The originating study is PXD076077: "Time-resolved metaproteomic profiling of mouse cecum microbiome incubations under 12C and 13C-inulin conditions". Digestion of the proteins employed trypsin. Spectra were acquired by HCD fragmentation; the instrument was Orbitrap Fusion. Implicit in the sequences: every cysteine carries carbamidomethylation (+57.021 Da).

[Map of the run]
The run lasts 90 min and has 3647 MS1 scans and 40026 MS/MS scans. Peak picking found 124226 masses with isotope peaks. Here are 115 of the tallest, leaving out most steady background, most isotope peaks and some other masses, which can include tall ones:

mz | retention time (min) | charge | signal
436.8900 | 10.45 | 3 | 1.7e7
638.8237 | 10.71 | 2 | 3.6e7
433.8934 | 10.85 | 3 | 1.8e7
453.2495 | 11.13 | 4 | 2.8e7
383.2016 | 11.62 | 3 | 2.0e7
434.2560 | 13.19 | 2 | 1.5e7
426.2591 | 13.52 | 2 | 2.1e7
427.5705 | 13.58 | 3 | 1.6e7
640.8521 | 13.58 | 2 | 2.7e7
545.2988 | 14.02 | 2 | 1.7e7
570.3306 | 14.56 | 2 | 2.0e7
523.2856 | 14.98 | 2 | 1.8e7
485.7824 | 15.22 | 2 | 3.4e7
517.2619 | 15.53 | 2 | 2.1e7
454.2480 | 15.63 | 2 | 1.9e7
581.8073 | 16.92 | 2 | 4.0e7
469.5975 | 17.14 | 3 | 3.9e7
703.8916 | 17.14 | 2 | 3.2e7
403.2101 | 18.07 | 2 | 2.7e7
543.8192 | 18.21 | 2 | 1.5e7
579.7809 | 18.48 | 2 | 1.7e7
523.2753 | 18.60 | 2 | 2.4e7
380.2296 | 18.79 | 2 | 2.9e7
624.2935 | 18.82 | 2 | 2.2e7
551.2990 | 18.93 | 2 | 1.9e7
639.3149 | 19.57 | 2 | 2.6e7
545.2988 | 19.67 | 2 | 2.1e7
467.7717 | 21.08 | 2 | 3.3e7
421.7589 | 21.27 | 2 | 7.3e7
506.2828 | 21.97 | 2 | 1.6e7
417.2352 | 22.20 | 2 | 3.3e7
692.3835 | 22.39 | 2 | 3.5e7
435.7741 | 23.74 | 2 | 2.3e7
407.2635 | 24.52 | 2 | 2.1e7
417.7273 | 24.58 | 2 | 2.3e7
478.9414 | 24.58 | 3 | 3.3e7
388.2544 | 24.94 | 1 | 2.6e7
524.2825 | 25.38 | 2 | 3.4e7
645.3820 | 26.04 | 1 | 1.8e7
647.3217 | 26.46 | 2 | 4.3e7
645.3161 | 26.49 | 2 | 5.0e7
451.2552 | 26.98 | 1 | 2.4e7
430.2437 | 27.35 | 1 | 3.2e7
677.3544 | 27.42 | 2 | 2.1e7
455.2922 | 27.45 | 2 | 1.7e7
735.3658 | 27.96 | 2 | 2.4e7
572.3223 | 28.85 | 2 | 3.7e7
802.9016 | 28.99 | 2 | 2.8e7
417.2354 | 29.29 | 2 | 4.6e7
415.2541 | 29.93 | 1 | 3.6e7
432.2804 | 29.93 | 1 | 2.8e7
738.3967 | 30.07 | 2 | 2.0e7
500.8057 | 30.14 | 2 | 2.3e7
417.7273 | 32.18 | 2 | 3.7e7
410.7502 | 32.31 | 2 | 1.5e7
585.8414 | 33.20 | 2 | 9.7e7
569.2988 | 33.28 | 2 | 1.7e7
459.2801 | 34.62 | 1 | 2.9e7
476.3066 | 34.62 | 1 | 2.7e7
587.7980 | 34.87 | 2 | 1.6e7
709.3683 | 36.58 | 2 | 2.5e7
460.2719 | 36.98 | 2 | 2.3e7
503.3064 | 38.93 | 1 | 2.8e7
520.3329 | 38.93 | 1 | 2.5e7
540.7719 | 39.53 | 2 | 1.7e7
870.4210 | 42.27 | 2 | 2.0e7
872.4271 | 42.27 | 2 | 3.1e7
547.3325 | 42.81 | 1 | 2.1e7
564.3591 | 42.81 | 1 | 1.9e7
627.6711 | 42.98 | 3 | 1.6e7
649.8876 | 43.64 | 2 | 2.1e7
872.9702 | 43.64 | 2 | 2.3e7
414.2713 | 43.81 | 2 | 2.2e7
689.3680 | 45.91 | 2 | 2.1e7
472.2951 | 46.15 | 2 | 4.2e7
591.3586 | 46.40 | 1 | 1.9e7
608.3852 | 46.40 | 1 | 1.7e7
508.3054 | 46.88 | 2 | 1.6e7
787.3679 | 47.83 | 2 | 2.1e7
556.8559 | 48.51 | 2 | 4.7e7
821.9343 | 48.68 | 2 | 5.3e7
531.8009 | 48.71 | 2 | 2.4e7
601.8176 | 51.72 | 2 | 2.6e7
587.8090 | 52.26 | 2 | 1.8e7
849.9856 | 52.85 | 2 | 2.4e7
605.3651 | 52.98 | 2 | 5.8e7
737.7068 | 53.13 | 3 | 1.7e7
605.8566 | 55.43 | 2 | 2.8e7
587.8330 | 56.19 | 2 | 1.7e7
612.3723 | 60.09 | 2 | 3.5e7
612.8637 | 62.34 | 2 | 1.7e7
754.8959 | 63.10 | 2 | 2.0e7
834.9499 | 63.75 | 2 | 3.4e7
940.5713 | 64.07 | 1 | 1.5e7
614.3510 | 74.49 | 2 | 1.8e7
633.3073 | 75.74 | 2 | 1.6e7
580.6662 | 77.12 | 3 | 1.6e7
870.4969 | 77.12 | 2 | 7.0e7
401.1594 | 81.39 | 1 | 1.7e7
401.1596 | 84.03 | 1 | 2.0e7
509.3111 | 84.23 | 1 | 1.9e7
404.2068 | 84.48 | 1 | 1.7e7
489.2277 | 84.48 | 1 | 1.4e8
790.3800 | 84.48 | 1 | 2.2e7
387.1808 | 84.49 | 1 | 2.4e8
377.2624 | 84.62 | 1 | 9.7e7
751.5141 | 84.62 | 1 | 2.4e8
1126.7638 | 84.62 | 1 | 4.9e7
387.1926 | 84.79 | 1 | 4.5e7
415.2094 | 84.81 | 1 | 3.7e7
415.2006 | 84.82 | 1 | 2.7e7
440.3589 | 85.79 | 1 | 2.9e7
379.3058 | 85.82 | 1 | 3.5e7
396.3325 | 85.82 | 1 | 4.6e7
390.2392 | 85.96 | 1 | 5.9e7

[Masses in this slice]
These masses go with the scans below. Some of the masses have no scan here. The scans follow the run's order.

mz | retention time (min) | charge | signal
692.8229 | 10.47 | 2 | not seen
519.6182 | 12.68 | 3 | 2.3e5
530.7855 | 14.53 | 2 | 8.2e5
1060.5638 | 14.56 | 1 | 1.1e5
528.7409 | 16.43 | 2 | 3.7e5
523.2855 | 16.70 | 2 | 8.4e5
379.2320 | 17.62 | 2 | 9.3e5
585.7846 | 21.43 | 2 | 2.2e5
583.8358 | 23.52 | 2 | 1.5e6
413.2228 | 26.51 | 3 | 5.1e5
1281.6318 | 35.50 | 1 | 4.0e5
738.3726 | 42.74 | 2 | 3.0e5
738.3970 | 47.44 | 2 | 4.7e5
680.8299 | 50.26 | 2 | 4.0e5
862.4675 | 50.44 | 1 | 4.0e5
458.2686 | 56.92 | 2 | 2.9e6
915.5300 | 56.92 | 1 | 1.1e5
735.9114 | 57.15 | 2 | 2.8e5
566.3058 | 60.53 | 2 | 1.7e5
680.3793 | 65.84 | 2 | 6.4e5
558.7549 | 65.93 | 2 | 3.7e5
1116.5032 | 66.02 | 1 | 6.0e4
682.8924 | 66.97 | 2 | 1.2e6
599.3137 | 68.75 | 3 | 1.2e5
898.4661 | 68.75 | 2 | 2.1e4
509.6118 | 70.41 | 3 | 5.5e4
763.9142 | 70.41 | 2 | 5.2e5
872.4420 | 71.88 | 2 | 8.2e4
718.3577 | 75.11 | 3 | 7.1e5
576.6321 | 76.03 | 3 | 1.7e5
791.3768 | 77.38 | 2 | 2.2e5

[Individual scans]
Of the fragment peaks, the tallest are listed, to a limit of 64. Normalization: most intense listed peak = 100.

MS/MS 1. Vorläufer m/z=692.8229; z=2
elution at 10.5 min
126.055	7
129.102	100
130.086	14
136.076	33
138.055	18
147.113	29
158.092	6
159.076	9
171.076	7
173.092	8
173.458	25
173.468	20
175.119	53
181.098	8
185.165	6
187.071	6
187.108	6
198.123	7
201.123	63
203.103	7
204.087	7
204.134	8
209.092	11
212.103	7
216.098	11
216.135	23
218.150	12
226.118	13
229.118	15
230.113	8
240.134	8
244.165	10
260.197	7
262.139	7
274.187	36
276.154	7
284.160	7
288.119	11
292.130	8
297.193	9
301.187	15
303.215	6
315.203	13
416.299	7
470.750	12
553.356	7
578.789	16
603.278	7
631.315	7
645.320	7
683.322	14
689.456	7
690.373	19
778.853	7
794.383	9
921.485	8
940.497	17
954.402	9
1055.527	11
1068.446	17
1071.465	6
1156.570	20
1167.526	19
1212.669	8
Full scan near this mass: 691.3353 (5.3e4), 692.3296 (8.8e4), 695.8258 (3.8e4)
Assigned peaks: 136.076: immonium Y, 158.092: y1-NH3, 175.119: y1, 198.123: b2-H2O, 216.135: b2, 274.187: y2, 292.130: int YGA, 297.193: b3-H2O, 315.203: b3, 631.315: y6, 683.322: p-NH3++, 794.383: y7, 954.402: y8, 1068.446: y9, 1167.526: y10
Best candidate: SKVNCYGANDVR with an M+2 precursor - strong, 85%

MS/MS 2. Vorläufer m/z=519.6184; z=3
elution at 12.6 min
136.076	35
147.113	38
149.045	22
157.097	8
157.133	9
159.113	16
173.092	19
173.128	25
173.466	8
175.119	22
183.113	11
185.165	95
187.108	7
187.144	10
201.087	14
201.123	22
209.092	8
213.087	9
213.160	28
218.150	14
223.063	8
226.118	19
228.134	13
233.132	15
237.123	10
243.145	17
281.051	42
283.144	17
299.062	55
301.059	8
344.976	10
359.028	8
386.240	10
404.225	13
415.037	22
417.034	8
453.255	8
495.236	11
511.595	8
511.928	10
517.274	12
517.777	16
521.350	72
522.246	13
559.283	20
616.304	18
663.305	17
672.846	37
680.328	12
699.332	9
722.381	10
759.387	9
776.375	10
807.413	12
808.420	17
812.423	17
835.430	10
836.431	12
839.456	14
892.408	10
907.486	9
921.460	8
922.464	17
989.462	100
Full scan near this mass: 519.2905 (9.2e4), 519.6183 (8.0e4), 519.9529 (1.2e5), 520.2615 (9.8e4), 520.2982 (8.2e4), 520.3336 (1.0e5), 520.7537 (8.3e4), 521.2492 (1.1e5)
Assigned peaks: 175.119: y1, 185.165: a2, 213.160: b2, 404.225: y4, 495.236: y10++, 559.283: y11++, 616.304: y12++, 663.305: y7, 672.846: y13++, 722.381: y14++, 892.408: y9, 989.462: y10
Best candidate: LVINKPTQGSDSAAR - very strong, 99%

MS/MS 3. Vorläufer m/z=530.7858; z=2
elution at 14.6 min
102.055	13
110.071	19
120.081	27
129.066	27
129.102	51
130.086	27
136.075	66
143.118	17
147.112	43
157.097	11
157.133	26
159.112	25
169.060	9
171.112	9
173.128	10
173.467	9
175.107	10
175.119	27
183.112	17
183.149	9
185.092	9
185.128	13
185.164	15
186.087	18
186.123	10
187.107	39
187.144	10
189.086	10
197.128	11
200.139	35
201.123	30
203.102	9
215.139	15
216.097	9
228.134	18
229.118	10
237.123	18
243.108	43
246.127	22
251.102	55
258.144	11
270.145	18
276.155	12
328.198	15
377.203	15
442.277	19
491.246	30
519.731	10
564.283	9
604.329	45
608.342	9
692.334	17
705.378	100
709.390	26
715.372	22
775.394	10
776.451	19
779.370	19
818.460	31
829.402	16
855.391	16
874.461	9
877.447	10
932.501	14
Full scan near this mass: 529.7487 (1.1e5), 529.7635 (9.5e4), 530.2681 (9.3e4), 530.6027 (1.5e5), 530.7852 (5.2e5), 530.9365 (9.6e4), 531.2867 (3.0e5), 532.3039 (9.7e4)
Assigned peaks: 102.055: immonium E, 129.066: b2, 129.102: y1-H2O, 130.086: y1-NH3, 147.112: y1, 243.108: b3, 258.144: y2-H2O, 276.155: y2, 377.203: y3, 491.246: y4, 604.329: y5, 705.378: y6, 818.460: y7, 932.501: y8
Best candidate: GANLTINTEK - very strong, 99%

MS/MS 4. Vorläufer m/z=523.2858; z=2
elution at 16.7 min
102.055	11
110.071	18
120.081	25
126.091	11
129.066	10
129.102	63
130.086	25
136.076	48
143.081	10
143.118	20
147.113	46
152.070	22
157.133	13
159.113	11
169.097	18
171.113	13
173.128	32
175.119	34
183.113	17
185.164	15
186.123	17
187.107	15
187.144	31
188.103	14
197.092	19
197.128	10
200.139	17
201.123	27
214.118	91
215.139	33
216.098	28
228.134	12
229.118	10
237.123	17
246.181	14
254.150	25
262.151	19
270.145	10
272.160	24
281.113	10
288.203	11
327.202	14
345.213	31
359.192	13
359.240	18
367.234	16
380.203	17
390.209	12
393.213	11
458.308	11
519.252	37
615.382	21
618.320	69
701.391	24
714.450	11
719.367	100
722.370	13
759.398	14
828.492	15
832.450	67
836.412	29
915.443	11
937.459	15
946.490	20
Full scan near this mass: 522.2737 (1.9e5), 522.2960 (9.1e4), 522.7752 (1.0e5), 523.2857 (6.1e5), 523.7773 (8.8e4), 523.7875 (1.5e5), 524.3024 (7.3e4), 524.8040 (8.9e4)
Assigned peaks: 102.055: immonium E, 175.119: y1, 186.123: a2, 197.092: b2-NH3, 214.118: b2, 327.202: b3, 390.209: y3, 519.252: y4, 618.320: y5, 719.367: y6, 832.450: y7, 946.490: y8
Best candidate: VNLTVENTR - strong, 85%

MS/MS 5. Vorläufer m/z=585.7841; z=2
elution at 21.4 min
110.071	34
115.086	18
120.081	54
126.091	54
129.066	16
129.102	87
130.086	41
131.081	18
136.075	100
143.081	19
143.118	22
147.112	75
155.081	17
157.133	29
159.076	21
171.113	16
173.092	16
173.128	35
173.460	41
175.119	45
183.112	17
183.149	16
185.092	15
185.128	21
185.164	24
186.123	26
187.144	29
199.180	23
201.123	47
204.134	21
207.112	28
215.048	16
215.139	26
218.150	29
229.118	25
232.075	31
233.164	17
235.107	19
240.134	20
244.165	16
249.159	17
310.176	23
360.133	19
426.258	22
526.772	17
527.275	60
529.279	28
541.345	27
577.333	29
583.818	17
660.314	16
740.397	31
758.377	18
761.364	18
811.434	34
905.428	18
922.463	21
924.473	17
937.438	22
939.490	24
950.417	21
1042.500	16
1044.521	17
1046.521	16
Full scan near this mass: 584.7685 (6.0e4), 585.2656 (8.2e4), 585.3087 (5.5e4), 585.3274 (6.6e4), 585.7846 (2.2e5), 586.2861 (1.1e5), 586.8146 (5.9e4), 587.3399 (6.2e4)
Assigned peaks: 129.102: y1-H2O, 130.086: y1-NH3, 136.075: immonium Y, 147.112: y1, 232.075: b2, 310.176: y2, 360.133: b3, 577.333: y5, 740.397: y6, 811.434: y7, 922.463: y8-NH3, 939.490: y8
Best candidate: ACQAYGPLYK - very strong, 99%

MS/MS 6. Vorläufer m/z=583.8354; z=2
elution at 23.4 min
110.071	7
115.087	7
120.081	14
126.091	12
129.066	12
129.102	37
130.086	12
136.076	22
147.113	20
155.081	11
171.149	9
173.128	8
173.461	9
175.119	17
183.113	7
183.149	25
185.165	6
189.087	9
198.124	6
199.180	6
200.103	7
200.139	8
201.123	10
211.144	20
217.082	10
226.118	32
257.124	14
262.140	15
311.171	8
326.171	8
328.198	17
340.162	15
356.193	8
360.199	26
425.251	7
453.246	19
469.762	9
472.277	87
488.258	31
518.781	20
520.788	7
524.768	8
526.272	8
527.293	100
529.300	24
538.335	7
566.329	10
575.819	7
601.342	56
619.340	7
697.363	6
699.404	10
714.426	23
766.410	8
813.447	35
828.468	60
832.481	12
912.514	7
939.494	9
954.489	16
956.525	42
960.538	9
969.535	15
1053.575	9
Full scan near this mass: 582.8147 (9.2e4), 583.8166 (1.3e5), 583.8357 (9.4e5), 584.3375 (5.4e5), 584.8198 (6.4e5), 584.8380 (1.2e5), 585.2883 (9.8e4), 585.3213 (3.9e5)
Assigned peaks: 175.119: y1, 183.149: a2, 198.124: int PQ-CO, 211.144: b2, 226.118: int PQ, 340.162: int PQN, 360.199: y3, 425.251: a4, 453.246: b4, 488.258: y4, 518.781: y9-NH3++, 527.293: y9++, 538.335: a5, 566.329: b5, 601.342: y5, 714.426: y6, 828.468: y7, 939.494: y8-NH3, 956.525: y8, 1053.575: y9
Best candidate: LPQNIIQGQR - very strong, 99%
Another precursor seems to contribute: AGAGVNNIPLDK, 2+, precursor 584.82. Ions: 129.066: b2, 147.113: y1, 200.103: b3, 257.124: b4, 262.140: y2, 356.193: b5, 472.277: y4, 697.363: b8, 699.404: y6, 813.447: y7, 912.514: y8, 969.535: y9

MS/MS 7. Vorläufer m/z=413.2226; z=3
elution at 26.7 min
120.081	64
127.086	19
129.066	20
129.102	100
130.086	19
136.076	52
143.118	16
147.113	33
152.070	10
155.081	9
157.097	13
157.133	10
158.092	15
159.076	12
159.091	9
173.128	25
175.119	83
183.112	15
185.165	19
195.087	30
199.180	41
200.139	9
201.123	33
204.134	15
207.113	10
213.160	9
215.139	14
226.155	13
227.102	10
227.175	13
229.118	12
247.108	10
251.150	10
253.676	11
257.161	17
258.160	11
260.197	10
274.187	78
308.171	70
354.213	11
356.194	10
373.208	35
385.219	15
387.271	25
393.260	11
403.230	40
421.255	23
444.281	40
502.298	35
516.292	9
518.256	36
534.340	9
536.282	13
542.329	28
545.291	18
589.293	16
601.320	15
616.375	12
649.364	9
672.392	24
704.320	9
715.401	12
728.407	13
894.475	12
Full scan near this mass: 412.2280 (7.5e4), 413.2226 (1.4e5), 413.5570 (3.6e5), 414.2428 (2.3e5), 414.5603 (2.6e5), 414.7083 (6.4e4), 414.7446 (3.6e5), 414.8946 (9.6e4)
Assigned peaks: 143.118: a2, 158.092: y1-NH3, 175.119: y1, 257.161: y2-NH3, 274.187: y2, 308.171: b3, 385.219: y3-H2O, 393.260: a4, 403.230: y3, 421.255: b4, 518.256: y4, 534.340: b5, 589.293: y5, 649.364: b6, 704.320: y6
Best candidate: LGHILDADEVR - very strong, 99%

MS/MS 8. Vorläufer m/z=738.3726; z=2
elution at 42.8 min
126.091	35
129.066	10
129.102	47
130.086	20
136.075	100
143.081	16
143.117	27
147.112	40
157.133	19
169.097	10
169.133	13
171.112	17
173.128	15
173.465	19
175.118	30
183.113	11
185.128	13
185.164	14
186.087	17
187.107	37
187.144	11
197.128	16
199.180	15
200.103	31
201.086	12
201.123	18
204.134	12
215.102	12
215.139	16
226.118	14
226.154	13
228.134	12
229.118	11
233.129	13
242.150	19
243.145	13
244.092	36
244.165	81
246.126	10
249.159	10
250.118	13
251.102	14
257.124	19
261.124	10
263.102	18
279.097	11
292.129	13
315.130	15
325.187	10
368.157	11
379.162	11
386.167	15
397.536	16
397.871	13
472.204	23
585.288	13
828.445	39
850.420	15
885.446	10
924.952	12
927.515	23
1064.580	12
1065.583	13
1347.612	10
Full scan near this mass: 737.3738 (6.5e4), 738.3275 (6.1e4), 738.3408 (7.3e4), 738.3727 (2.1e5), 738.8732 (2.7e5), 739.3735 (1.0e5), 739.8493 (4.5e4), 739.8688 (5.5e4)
Assigned peaks: 129.102: y1-H2O, 130.086: y1-NH3, 136.075: immonium Y, 143.081: b2, 147.112: y1, 200.103: b3, 226.154: y2-H2O, 244.092: int GAD, 244.165: y2, 315.130: int AGAD, 368.157: b5-H2O, 386.167: b5, 828.445: y8, 927.515: y9
Best candidate: AAGADYVGGDELIPK - very strong, 99%

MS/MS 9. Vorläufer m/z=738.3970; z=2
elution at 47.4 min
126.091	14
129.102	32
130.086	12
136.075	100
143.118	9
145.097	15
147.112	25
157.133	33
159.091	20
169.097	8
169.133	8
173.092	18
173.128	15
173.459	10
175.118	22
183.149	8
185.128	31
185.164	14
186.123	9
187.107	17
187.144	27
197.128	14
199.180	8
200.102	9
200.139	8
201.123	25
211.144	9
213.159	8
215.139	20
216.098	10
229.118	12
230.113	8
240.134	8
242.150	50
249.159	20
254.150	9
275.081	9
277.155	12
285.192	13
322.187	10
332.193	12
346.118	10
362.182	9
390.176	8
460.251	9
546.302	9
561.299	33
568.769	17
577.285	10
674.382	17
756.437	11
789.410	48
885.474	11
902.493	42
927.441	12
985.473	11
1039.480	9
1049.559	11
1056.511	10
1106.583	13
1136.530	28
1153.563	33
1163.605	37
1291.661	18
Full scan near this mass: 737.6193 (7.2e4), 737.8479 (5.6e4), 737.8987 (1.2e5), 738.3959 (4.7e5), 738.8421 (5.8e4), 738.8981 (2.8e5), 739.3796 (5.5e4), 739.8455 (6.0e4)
Assigned peaks: 129.102: y1-H2O, 130.086: y1-NH3, 147.112: y1, 157.133: a2, 185.128: b2, 200.102: int AGA, 200.139: y2-H2O, 201.123: y2-NH3, 242.150: b3, 332.193: y3, 460.251: y4, 561.299: y5, 674.382: y6, 789.410: y7, 885.474: y8-NH3, 902.493: y8, 1049.559: y9, 1106.583: y10, 1163.605: y11, 1291.661: y13
Best candidate: LAGAGGFIDITQNAK - very strong, 99%

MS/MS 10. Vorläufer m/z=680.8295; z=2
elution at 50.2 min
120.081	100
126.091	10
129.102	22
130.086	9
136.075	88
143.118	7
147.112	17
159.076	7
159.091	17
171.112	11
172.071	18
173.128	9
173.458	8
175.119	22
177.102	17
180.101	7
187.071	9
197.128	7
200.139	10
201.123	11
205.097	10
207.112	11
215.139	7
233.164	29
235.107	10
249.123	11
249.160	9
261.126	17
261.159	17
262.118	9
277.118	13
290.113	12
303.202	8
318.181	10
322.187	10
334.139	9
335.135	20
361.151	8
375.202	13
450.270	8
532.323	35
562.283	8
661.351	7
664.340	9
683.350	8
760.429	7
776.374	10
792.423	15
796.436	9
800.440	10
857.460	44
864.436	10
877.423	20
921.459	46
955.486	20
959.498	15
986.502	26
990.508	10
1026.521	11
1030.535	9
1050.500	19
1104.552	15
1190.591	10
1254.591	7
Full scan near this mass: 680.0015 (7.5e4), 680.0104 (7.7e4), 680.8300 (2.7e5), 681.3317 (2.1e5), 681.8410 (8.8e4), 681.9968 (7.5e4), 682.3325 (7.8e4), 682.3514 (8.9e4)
Assigned peaks: 120.081: immonium F, 129.102: y1-H2O, 130.086: y1-NH3, 136.075: immonium Y, 147.112: y1, 172.071: b2, 303.202: y3, 335.135: b3, 450.270: y4, 792.423: y7, 955.486: y8, 1026.521: y9
Best candidate: GNYAYLDNFGVK - very strong, 99%

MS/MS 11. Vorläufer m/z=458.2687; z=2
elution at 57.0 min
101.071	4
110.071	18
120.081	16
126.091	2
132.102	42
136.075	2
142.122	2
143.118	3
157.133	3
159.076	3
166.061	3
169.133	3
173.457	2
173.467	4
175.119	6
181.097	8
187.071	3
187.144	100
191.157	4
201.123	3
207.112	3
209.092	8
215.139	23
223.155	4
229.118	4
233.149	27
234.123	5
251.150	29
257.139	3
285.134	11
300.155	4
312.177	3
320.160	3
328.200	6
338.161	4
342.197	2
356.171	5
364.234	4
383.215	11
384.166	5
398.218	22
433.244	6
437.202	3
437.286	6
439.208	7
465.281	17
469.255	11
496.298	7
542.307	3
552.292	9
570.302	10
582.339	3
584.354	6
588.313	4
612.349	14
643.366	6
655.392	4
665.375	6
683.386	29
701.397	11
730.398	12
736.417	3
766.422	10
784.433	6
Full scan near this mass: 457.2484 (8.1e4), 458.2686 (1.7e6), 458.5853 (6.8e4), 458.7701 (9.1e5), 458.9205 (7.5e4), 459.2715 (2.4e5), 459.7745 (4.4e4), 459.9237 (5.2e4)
Assigned peaks: 110.071: immonium H, 120.081: immonium F, 132.102: y1, 187.144: a2, 215.139: b2, 223.155: int LH-CO, 233.149: y2, 251.150: int LH, 257.139: int HF-CO, 285.134: int HF, 320.160: int FAT, 342.197: b6++, 356.171: int HFA, 364.234: int LLH, 398.218: int LHF, 433.244: y4-H2O, 437.286: a4, 465.281: b4, 469.255: int LHFA, 570.302: y5-H2O, 584.354: a5, 588.313: y5, 612.349: b5, 655.392: a6, 665.375: b6-H2O, 683.386: b6, 701.397: y6, 766.422: b7-H2O, 784.433: b7
Best candidate: TLLHFATL - very strong, 99%

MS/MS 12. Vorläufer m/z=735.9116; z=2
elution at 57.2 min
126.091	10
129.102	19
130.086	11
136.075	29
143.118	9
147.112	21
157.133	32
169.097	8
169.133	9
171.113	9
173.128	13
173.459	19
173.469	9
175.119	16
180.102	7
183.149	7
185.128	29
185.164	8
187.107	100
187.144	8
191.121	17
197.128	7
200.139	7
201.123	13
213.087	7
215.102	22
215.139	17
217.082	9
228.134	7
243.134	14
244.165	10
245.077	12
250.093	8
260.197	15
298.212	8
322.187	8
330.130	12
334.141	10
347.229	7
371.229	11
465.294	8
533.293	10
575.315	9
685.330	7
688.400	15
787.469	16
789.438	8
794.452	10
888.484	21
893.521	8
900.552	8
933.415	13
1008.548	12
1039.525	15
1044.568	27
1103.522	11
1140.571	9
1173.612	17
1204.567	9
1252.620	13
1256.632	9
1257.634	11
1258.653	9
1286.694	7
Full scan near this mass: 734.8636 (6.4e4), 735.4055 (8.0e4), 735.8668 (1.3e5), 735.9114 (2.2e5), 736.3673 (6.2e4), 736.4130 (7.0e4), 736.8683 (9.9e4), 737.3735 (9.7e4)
Assigned peaks: 129.102: y1-H2O, 130.086: y1-NH3, 147.112: y1, 157.133: a2, 185.128: b2, 298.212: b3, 347.229: y3, 533.293: y5, 888.484: y8, 1044.568: y10, 1173.612: y11, 1286.694: y12
Best candidate: ALLEGVNQLADTVK - very strong, 99%

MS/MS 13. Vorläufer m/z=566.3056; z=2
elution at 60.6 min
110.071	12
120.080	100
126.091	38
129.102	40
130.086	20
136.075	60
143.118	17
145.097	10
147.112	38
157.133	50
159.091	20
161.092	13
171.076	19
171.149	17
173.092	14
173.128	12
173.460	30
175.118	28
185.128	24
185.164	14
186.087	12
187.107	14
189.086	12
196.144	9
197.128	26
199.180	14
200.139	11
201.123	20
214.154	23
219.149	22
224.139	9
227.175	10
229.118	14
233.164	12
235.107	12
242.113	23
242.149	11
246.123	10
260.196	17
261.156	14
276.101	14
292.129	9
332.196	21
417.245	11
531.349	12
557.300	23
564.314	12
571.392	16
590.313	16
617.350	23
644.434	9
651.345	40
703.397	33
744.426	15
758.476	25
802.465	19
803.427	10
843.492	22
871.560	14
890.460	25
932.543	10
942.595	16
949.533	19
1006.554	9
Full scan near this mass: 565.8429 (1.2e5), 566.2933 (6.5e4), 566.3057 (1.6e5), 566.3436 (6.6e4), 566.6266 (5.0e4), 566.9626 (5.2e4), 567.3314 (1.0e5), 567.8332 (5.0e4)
Assigned peaks: 129.102: y1-H2O, 130.086: y1-NH3, 147.112: y1, 159.091: immonium W, 214.154: a2, 224.139: b2-H2O, 242.149: b2, 260.196: y2, 557.300: p-H2O++, 617.350: y5, 803.427: y6, 890.460: y7
Best candidate: QLSWDELIK - very strong, 99%

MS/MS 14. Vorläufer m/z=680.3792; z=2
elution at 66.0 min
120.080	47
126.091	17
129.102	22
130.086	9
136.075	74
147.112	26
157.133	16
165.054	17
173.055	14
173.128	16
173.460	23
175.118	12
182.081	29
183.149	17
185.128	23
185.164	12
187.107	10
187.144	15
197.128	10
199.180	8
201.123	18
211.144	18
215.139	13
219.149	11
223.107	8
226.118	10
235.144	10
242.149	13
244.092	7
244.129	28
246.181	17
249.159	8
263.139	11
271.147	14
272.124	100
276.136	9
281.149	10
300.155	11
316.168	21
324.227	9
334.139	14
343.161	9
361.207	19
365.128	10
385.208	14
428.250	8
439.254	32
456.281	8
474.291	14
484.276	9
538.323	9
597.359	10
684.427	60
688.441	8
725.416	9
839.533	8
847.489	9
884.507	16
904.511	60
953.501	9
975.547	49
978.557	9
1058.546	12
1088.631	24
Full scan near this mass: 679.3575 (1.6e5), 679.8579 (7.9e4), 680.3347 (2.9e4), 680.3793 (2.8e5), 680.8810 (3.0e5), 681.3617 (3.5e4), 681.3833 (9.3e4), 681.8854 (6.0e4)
Assigned peaks: 129.102: y1-H2O, 130.086: y1-NH3, 136.075: immonium Y, 147.112: y1, 157.133: int LA-CO, 173.055: b2, 183.149: int PL-CO, 185.128: int LA, 211.144: int PL, 242.149: int LAG, 244.129: a3, 246.181: y2, 272.124: b3, 324.227: int PLI, 361.207: y3, 385.208: b4, 439.254: int PLID, 456.281: y4-H2O, 474.291: y4, 538.323: int PLIDV, 684.427: y6, 847.489: y7, 904.511: y8, 975.547: y9, 1088.631: y10
Best candidate: N(+0.98)GVLAGYPLIDVK - very strong, 98%

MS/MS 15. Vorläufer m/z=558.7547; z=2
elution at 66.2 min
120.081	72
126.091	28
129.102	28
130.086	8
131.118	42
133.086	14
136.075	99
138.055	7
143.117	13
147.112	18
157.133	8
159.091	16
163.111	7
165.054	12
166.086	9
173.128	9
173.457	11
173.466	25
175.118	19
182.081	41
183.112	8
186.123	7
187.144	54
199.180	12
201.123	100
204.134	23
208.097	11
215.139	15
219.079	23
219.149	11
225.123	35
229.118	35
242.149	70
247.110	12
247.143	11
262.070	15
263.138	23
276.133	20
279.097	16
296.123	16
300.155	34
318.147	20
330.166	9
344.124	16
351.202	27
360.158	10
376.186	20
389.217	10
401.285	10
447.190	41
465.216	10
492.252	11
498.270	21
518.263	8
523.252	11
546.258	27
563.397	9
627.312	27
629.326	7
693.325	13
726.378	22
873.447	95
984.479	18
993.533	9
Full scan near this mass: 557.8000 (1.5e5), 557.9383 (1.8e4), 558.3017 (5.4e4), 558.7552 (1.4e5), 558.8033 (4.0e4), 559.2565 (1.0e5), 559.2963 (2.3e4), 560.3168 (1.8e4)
Assigned peaks: 120.081: immonium F, 136.075: immonium Y, 182.081: y1, 201.123: a2, 229.118: b2, 279.097: y2-NH3, 296.123: y2, 300.155: b3, 318.147: int AM(+15.99)V, 447.190: b4, 465.216: int AM(+15.99)VF, 518.263: a5, 546.258: b5, 629.326: b6-CH4SO, 693.325: b6
Best candidate: DIAM(+15.99)VFQNY - very strong, 99%

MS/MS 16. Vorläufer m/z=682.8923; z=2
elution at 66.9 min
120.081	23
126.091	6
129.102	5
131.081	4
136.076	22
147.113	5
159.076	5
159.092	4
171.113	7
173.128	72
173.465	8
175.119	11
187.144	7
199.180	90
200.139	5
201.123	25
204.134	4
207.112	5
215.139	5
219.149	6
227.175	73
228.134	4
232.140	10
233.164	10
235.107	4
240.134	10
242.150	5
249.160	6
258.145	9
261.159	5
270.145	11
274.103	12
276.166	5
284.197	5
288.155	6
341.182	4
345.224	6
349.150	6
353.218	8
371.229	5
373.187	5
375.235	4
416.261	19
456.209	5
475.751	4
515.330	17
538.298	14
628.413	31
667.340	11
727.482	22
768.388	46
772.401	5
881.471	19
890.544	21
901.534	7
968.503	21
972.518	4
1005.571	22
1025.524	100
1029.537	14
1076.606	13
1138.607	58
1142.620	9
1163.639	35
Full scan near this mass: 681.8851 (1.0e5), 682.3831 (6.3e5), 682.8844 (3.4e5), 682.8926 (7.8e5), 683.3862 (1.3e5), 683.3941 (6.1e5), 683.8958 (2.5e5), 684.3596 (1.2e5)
Assigned peaks: 136.076: immonium Y, 171.113: int IG, 173.128: int SI-CO, 175.119: y1, 187.144: int IT-CO, 199.180: a2, 201.123: int SI, 215.139: int IT, 227.175: b2, 240.134: int IGS-H2O, 258.145: int IGS, 276.166: y2, 284.197: int LIG, 371.229: int LIGS, 375.235: y3, 475.751: y8-H2O++, 538.298: y4, 667.340: y5, 768.388: y6, 881.471: y7, 968.503: y8, 1025.524: y9, 1138.607: y10
Best candidate: LLIGSITEYVTR - very strong, 99%

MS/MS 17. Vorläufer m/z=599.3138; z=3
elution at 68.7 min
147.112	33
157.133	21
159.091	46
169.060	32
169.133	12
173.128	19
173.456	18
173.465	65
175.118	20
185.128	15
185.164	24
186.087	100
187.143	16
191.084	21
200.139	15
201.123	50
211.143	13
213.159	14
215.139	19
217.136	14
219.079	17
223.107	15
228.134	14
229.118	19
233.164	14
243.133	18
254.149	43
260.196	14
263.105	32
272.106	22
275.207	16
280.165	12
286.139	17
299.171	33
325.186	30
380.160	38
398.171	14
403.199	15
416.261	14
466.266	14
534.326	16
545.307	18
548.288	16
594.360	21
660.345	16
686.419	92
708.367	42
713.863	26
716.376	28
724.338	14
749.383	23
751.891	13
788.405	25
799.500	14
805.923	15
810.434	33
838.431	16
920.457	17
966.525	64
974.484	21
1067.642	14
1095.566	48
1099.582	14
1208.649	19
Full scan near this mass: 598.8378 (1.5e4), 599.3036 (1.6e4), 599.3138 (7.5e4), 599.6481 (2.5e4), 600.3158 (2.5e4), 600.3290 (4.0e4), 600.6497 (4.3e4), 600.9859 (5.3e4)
Assigned peaks: 147.112: y1, 169.060: b2-NH3, 186.087: b2, 275.207: y2, 286.139: int EGV, 299.171: b3, 403.199: int LASM, 548.288: y10++, 594.360: y5, 713.863: y13++, 749.383: y14++, 805.923: y15++, 810.434: y7, 966.525: y9, 1095.566: y10, 1208.649: y11
Best candidate: ANLASMIEGVTDGYVKK - very strong, 99%

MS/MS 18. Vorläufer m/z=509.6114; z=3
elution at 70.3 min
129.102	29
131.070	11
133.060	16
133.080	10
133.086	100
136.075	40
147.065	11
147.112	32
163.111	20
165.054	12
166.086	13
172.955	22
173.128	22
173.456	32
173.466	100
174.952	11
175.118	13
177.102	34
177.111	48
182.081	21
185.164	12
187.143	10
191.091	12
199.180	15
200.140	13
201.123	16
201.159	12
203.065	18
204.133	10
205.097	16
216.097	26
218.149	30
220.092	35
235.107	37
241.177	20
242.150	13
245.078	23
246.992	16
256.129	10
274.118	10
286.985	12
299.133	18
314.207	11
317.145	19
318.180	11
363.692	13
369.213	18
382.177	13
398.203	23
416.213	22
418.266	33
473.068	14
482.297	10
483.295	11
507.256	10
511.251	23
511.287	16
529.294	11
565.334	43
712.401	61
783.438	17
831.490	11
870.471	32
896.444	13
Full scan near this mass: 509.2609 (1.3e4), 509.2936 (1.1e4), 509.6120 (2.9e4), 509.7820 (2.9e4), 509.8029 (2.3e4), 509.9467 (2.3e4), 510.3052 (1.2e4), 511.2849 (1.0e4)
Assigned peaks: 129.102: y1-H2O, 147.112: y1, 200.140: y2-H2O, 201.123: y2-NH3, 216.097: b2, 218.149: y2, 299.133: b3-H2O, 314.207: y3-NH3, 317.145: b3, 382.177: int FFS, 398.203: b4-H2O, 416.213: b4, 418.266: y4, 511.287: b5-H2O, 529.294: b5, 565.334: y5, 712.401: y6, 783.438: y7, 870.471: y8
Best candidate: TNTVLQSAFFSIAK - very strong, 99%

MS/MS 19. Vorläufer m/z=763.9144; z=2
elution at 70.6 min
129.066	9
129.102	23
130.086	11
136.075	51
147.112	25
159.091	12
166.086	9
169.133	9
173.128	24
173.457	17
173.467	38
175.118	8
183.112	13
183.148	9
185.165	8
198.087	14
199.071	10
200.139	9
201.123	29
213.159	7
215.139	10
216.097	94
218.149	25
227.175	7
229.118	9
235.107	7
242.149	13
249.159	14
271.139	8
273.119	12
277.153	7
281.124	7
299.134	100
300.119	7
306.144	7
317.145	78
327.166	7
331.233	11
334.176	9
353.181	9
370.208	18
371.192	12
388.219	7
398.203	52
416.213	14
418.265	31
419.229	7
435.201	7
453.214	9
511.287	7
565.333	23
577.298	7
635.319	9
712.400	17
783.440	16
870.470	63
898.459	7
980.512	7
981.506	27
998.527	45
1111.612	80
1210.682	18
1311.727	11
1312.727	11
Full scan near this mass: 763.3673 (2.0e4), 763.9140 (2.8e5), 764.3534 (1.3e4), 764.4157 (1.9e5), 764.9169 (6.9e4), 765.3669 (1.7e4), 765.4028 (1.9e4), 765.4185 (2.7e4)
Same neutral mass as scan 18, in a different charge state and at about the same time. The peaks in common include that scan's b4, y1, y2, y4, y5, y6, y7 and y8.
Assigned peaks: 129.102: y1-H2O, 130.086: y1-NH3, 147.112: y1, 185.165: int VL-CO, 198.087: b2-H2O, 199.071: b2-NH3, 200.139: y2-H2O, 201.123: y2-NH3, 213.159: int VL, 216.097: b2, 218.149: y2, 235.107: int FS, 242.149: int LQ, 299.134: b3-H2O, 300.119: b3-NH3, 306.144: int SAF, 317.145: b3, 331.233: y3, 388.219: a4, 398.203: b4-H2O, 416.213: b4, 418.265: y4, 419.229: int FSIA, 453.214: int SAFF, 511.287: b5-H2O, 565.333: y5, 712.400: y6, 783.440: y7, 870.470: y8, 980.512: y9-H2O, 981.506: y9-NH3, 998.527: y9, 1111.612: y10, 1210.682: y11, 1311.727: y12, 1312.727: y12 M+1
Best candidate: TNTVLQSAFFSIAK - very strong, 99%

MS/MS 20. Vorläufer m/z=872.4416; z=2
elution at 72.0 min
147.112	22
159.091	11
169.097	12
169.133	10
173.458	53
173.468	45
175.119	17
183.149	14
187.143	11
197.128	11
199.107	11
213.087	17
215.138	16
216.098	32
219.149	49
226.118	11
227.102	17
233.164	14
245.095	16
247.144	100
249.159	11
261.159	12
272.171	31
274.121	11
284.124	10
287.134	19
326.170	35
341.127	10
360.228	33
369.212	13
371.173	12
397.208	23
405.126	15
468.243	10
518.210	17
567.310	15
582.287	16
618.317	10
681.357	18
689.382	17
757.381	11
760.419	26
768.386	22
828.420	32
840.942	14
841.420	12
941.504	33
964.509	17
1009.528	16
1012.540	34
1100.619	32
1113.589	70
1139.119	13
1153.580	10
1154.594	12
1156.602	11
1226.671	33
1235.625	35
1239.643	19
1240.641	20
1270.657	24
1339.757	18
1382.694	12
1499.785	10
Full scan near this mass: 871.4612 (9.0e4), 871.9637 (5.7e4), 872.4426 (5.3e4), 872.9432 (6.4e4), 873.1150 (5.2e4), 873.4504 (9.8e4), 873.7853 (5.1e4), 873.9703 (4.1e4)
Assigned peaks: 175.119: y1, 245.095: b2, 272.171: y2, 341.127: b3-CH4SO, 371.173: int PCL, 405.126: b3, 518.210: b4, 828.420: y7, 941.504: y8, 1012.540: y9, 1113.589: y10, 1226.671: y11, 1339.757: y12, 1499.785: y13
Best candidate: M(+15.99)PCLITALGE(+14.02)LNEPR - very weak, 35%; M(+15.99)PCLITALGELNE(+14.02)PR - very weak, 35%
Same sequence; the site is what is uncertain.

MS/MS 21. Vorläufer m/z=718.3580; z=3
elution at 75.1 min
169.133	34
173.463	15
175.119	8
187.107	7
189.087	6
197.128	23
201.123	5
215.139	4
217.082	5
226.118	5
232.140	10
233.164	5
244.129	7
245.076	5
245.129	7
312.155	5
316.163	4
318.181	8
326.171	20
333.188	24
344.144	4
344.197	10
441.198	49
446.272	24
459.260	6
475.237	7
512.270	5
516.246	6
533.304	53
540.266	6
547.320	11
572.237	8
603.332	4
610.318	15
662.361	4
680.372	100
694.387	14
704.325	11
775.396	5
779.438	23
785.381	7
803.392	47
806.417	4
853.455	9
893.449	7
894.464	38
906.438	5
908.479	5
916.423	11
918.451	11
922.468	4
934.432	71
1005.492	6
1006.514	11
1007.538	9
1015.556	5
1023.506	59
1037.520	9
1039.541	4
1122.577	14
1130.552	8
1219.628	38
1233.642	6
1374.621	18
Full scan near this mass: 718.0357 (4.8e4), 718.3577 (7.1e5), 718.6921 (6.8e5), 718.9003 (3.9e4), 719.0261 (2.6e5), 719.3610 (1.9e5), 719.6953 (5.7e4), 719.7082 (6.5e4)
Assigned peaks: none made
Best candidate: no confident match

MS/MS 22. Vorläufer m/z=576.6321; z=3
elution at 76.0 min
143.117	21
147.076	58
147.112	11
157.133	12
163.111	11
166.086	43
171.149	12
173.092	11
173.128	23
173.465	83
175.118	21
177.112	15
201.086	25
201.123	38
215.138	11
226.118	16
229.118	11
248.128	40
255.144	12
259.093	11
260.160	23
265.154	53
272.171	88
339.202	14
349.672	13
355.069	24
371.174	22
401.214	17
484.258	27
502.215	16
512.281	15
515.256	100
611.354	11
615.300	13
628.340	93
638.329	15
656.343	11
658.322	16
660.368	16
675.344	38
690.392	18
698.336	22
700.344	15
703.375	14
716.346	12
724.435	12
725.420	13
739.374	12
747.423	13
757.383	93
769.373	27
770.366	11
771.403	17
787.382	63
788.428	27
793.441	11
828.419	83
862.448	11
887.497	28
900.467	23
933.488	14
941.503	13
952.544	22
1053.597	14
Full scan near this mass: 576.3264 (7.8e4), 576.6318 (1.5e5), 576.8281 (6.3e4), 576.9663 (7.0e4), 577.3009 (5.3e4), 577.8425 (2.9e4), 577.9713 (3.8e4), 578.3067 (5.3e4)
Assigned peaks: 175.118: y1, 255.144: y2-NH3, 272.171: y2, 371.174: int PCL, 401.214: y3, 484.258: int PCLI, 502.215: b4, 515.256: y4, 615.300: b5, 628.340: y5, 656.343: int PCLITA, 698.336: b6-H2O, 716.346: b6, 769.373: b7-H2O, 771.403: y6, 787.382: b7, 828.419: y7, 900.467: b8, 941.503: y8
Best candidate: MPCLITALGE(+14.02)LNEPR - moderate, 75%

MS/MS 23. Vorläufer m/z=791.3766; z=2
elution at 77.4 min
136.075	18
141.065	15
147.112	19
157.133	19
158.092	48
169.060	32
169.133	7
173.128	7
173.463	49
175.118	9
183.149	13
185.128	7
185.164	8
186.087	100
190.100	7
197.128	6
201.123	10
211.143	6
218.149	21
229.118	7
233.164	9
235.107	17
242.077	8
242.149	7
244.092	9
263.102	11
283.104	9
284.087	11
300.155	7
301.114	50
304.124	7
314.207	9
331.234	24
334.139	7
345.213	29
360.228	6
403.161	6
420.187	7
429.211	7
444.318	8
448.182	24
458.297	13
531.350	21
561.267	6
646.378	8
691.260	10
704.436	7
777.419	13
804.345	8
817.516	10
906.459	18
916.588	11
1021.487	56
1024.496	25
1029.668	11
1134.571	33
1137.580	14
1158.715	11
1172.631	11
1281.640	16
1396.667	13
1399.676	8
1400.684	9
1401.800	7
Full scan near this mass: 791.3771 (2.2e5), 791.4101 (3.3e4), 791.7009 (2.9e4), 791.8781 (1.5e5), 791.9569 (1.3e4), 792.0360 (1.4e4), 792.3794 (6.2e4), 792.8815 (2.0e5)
Assigned peaks: 147.112: y1, 157.133: int LA-CO, 158.092: a2, 169.060: b2-NH3, 185.128: int LA, 186.087: b2, 201.123: y2-NH3, 218.149: y2, 229.118: int ID, 235.107: int DF-CO, 263.102: int DF, 283.104: b3-H2O, 284.087: b3-NH3, 301.114: b3, 314.207: y3-NH3, 331.234: y3, 334.139: int ADF, 420.187: a4, 444.318: y4, 448.182: b4, 531.350: y5, 561.267: b5, 646.378: y6, 777.419: y7, 906.459: y8, 1021.487: y9, 1134.571: y10, 1281.640: y11, 1396.667: y12
Best candidate: NADFIDEMDSLLAK - very strong, 99%

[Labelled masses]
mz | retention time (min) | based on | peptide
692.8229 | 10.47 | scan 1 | SKVNCYGANDVR with an M+2 precursor
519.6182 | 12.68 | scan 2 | LVINKPTQGSDSAAR
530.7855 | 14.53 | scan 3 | GANLTINTEK
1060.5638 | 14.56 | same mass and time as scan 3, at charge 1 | GANLTINTEK
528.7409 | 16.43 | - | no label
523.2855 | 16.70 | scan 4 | VNLTVENTR
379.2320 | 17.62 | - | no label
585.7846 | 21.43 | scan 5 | ACQAYGPLYK
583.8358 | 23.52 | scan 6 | LPQNIIQGQR
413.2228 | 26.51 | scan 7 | LGHILDADEVR
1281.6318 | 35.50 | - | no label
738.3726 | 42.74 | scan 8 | AAGADYVGGDELIPK
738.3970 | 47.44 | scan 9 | LAGAGGFIDITQNAK
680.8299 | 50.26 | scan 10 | GNYAYLDNFGVK
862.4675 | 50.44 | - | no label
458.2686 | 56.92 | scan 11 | TLLHFATL
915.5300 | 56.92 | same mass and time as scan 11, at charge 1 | TLLHFATL
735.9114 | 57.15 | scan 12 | ALLEGVNQLADTVK
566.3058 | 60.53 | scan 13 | QLSWDELIK
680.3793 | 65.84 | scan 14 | N(+0.98)GVLAGYPLIDVK
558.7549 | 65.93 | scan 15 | DIAM(+15.99)VFQNY
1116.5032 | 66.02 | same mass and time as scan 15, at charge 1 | DIAM(+15.99)VFQNY
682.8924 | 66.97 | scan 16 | LLIGSITEYVTR
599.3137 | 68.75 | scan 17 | ANLASMIEGVTDGYVKK
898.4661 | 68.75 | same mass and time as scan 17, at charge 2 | ANLASMIEGVTDGYVKK
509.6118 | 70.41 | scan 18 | TNTVLQSAFFSIAK
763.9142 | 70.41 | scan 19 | TNTVLQSAFFSIAK
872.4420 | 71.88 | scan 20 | M(+15.99)PCLITALGE(+14.02)LNEPR (only a guess)
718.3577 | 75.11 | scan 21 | no label
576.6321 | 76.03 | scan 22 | MPCLITALGE(+14.02)LNEPR (uncertain)
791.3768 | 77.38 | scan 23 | NADFIDEMDSLLAK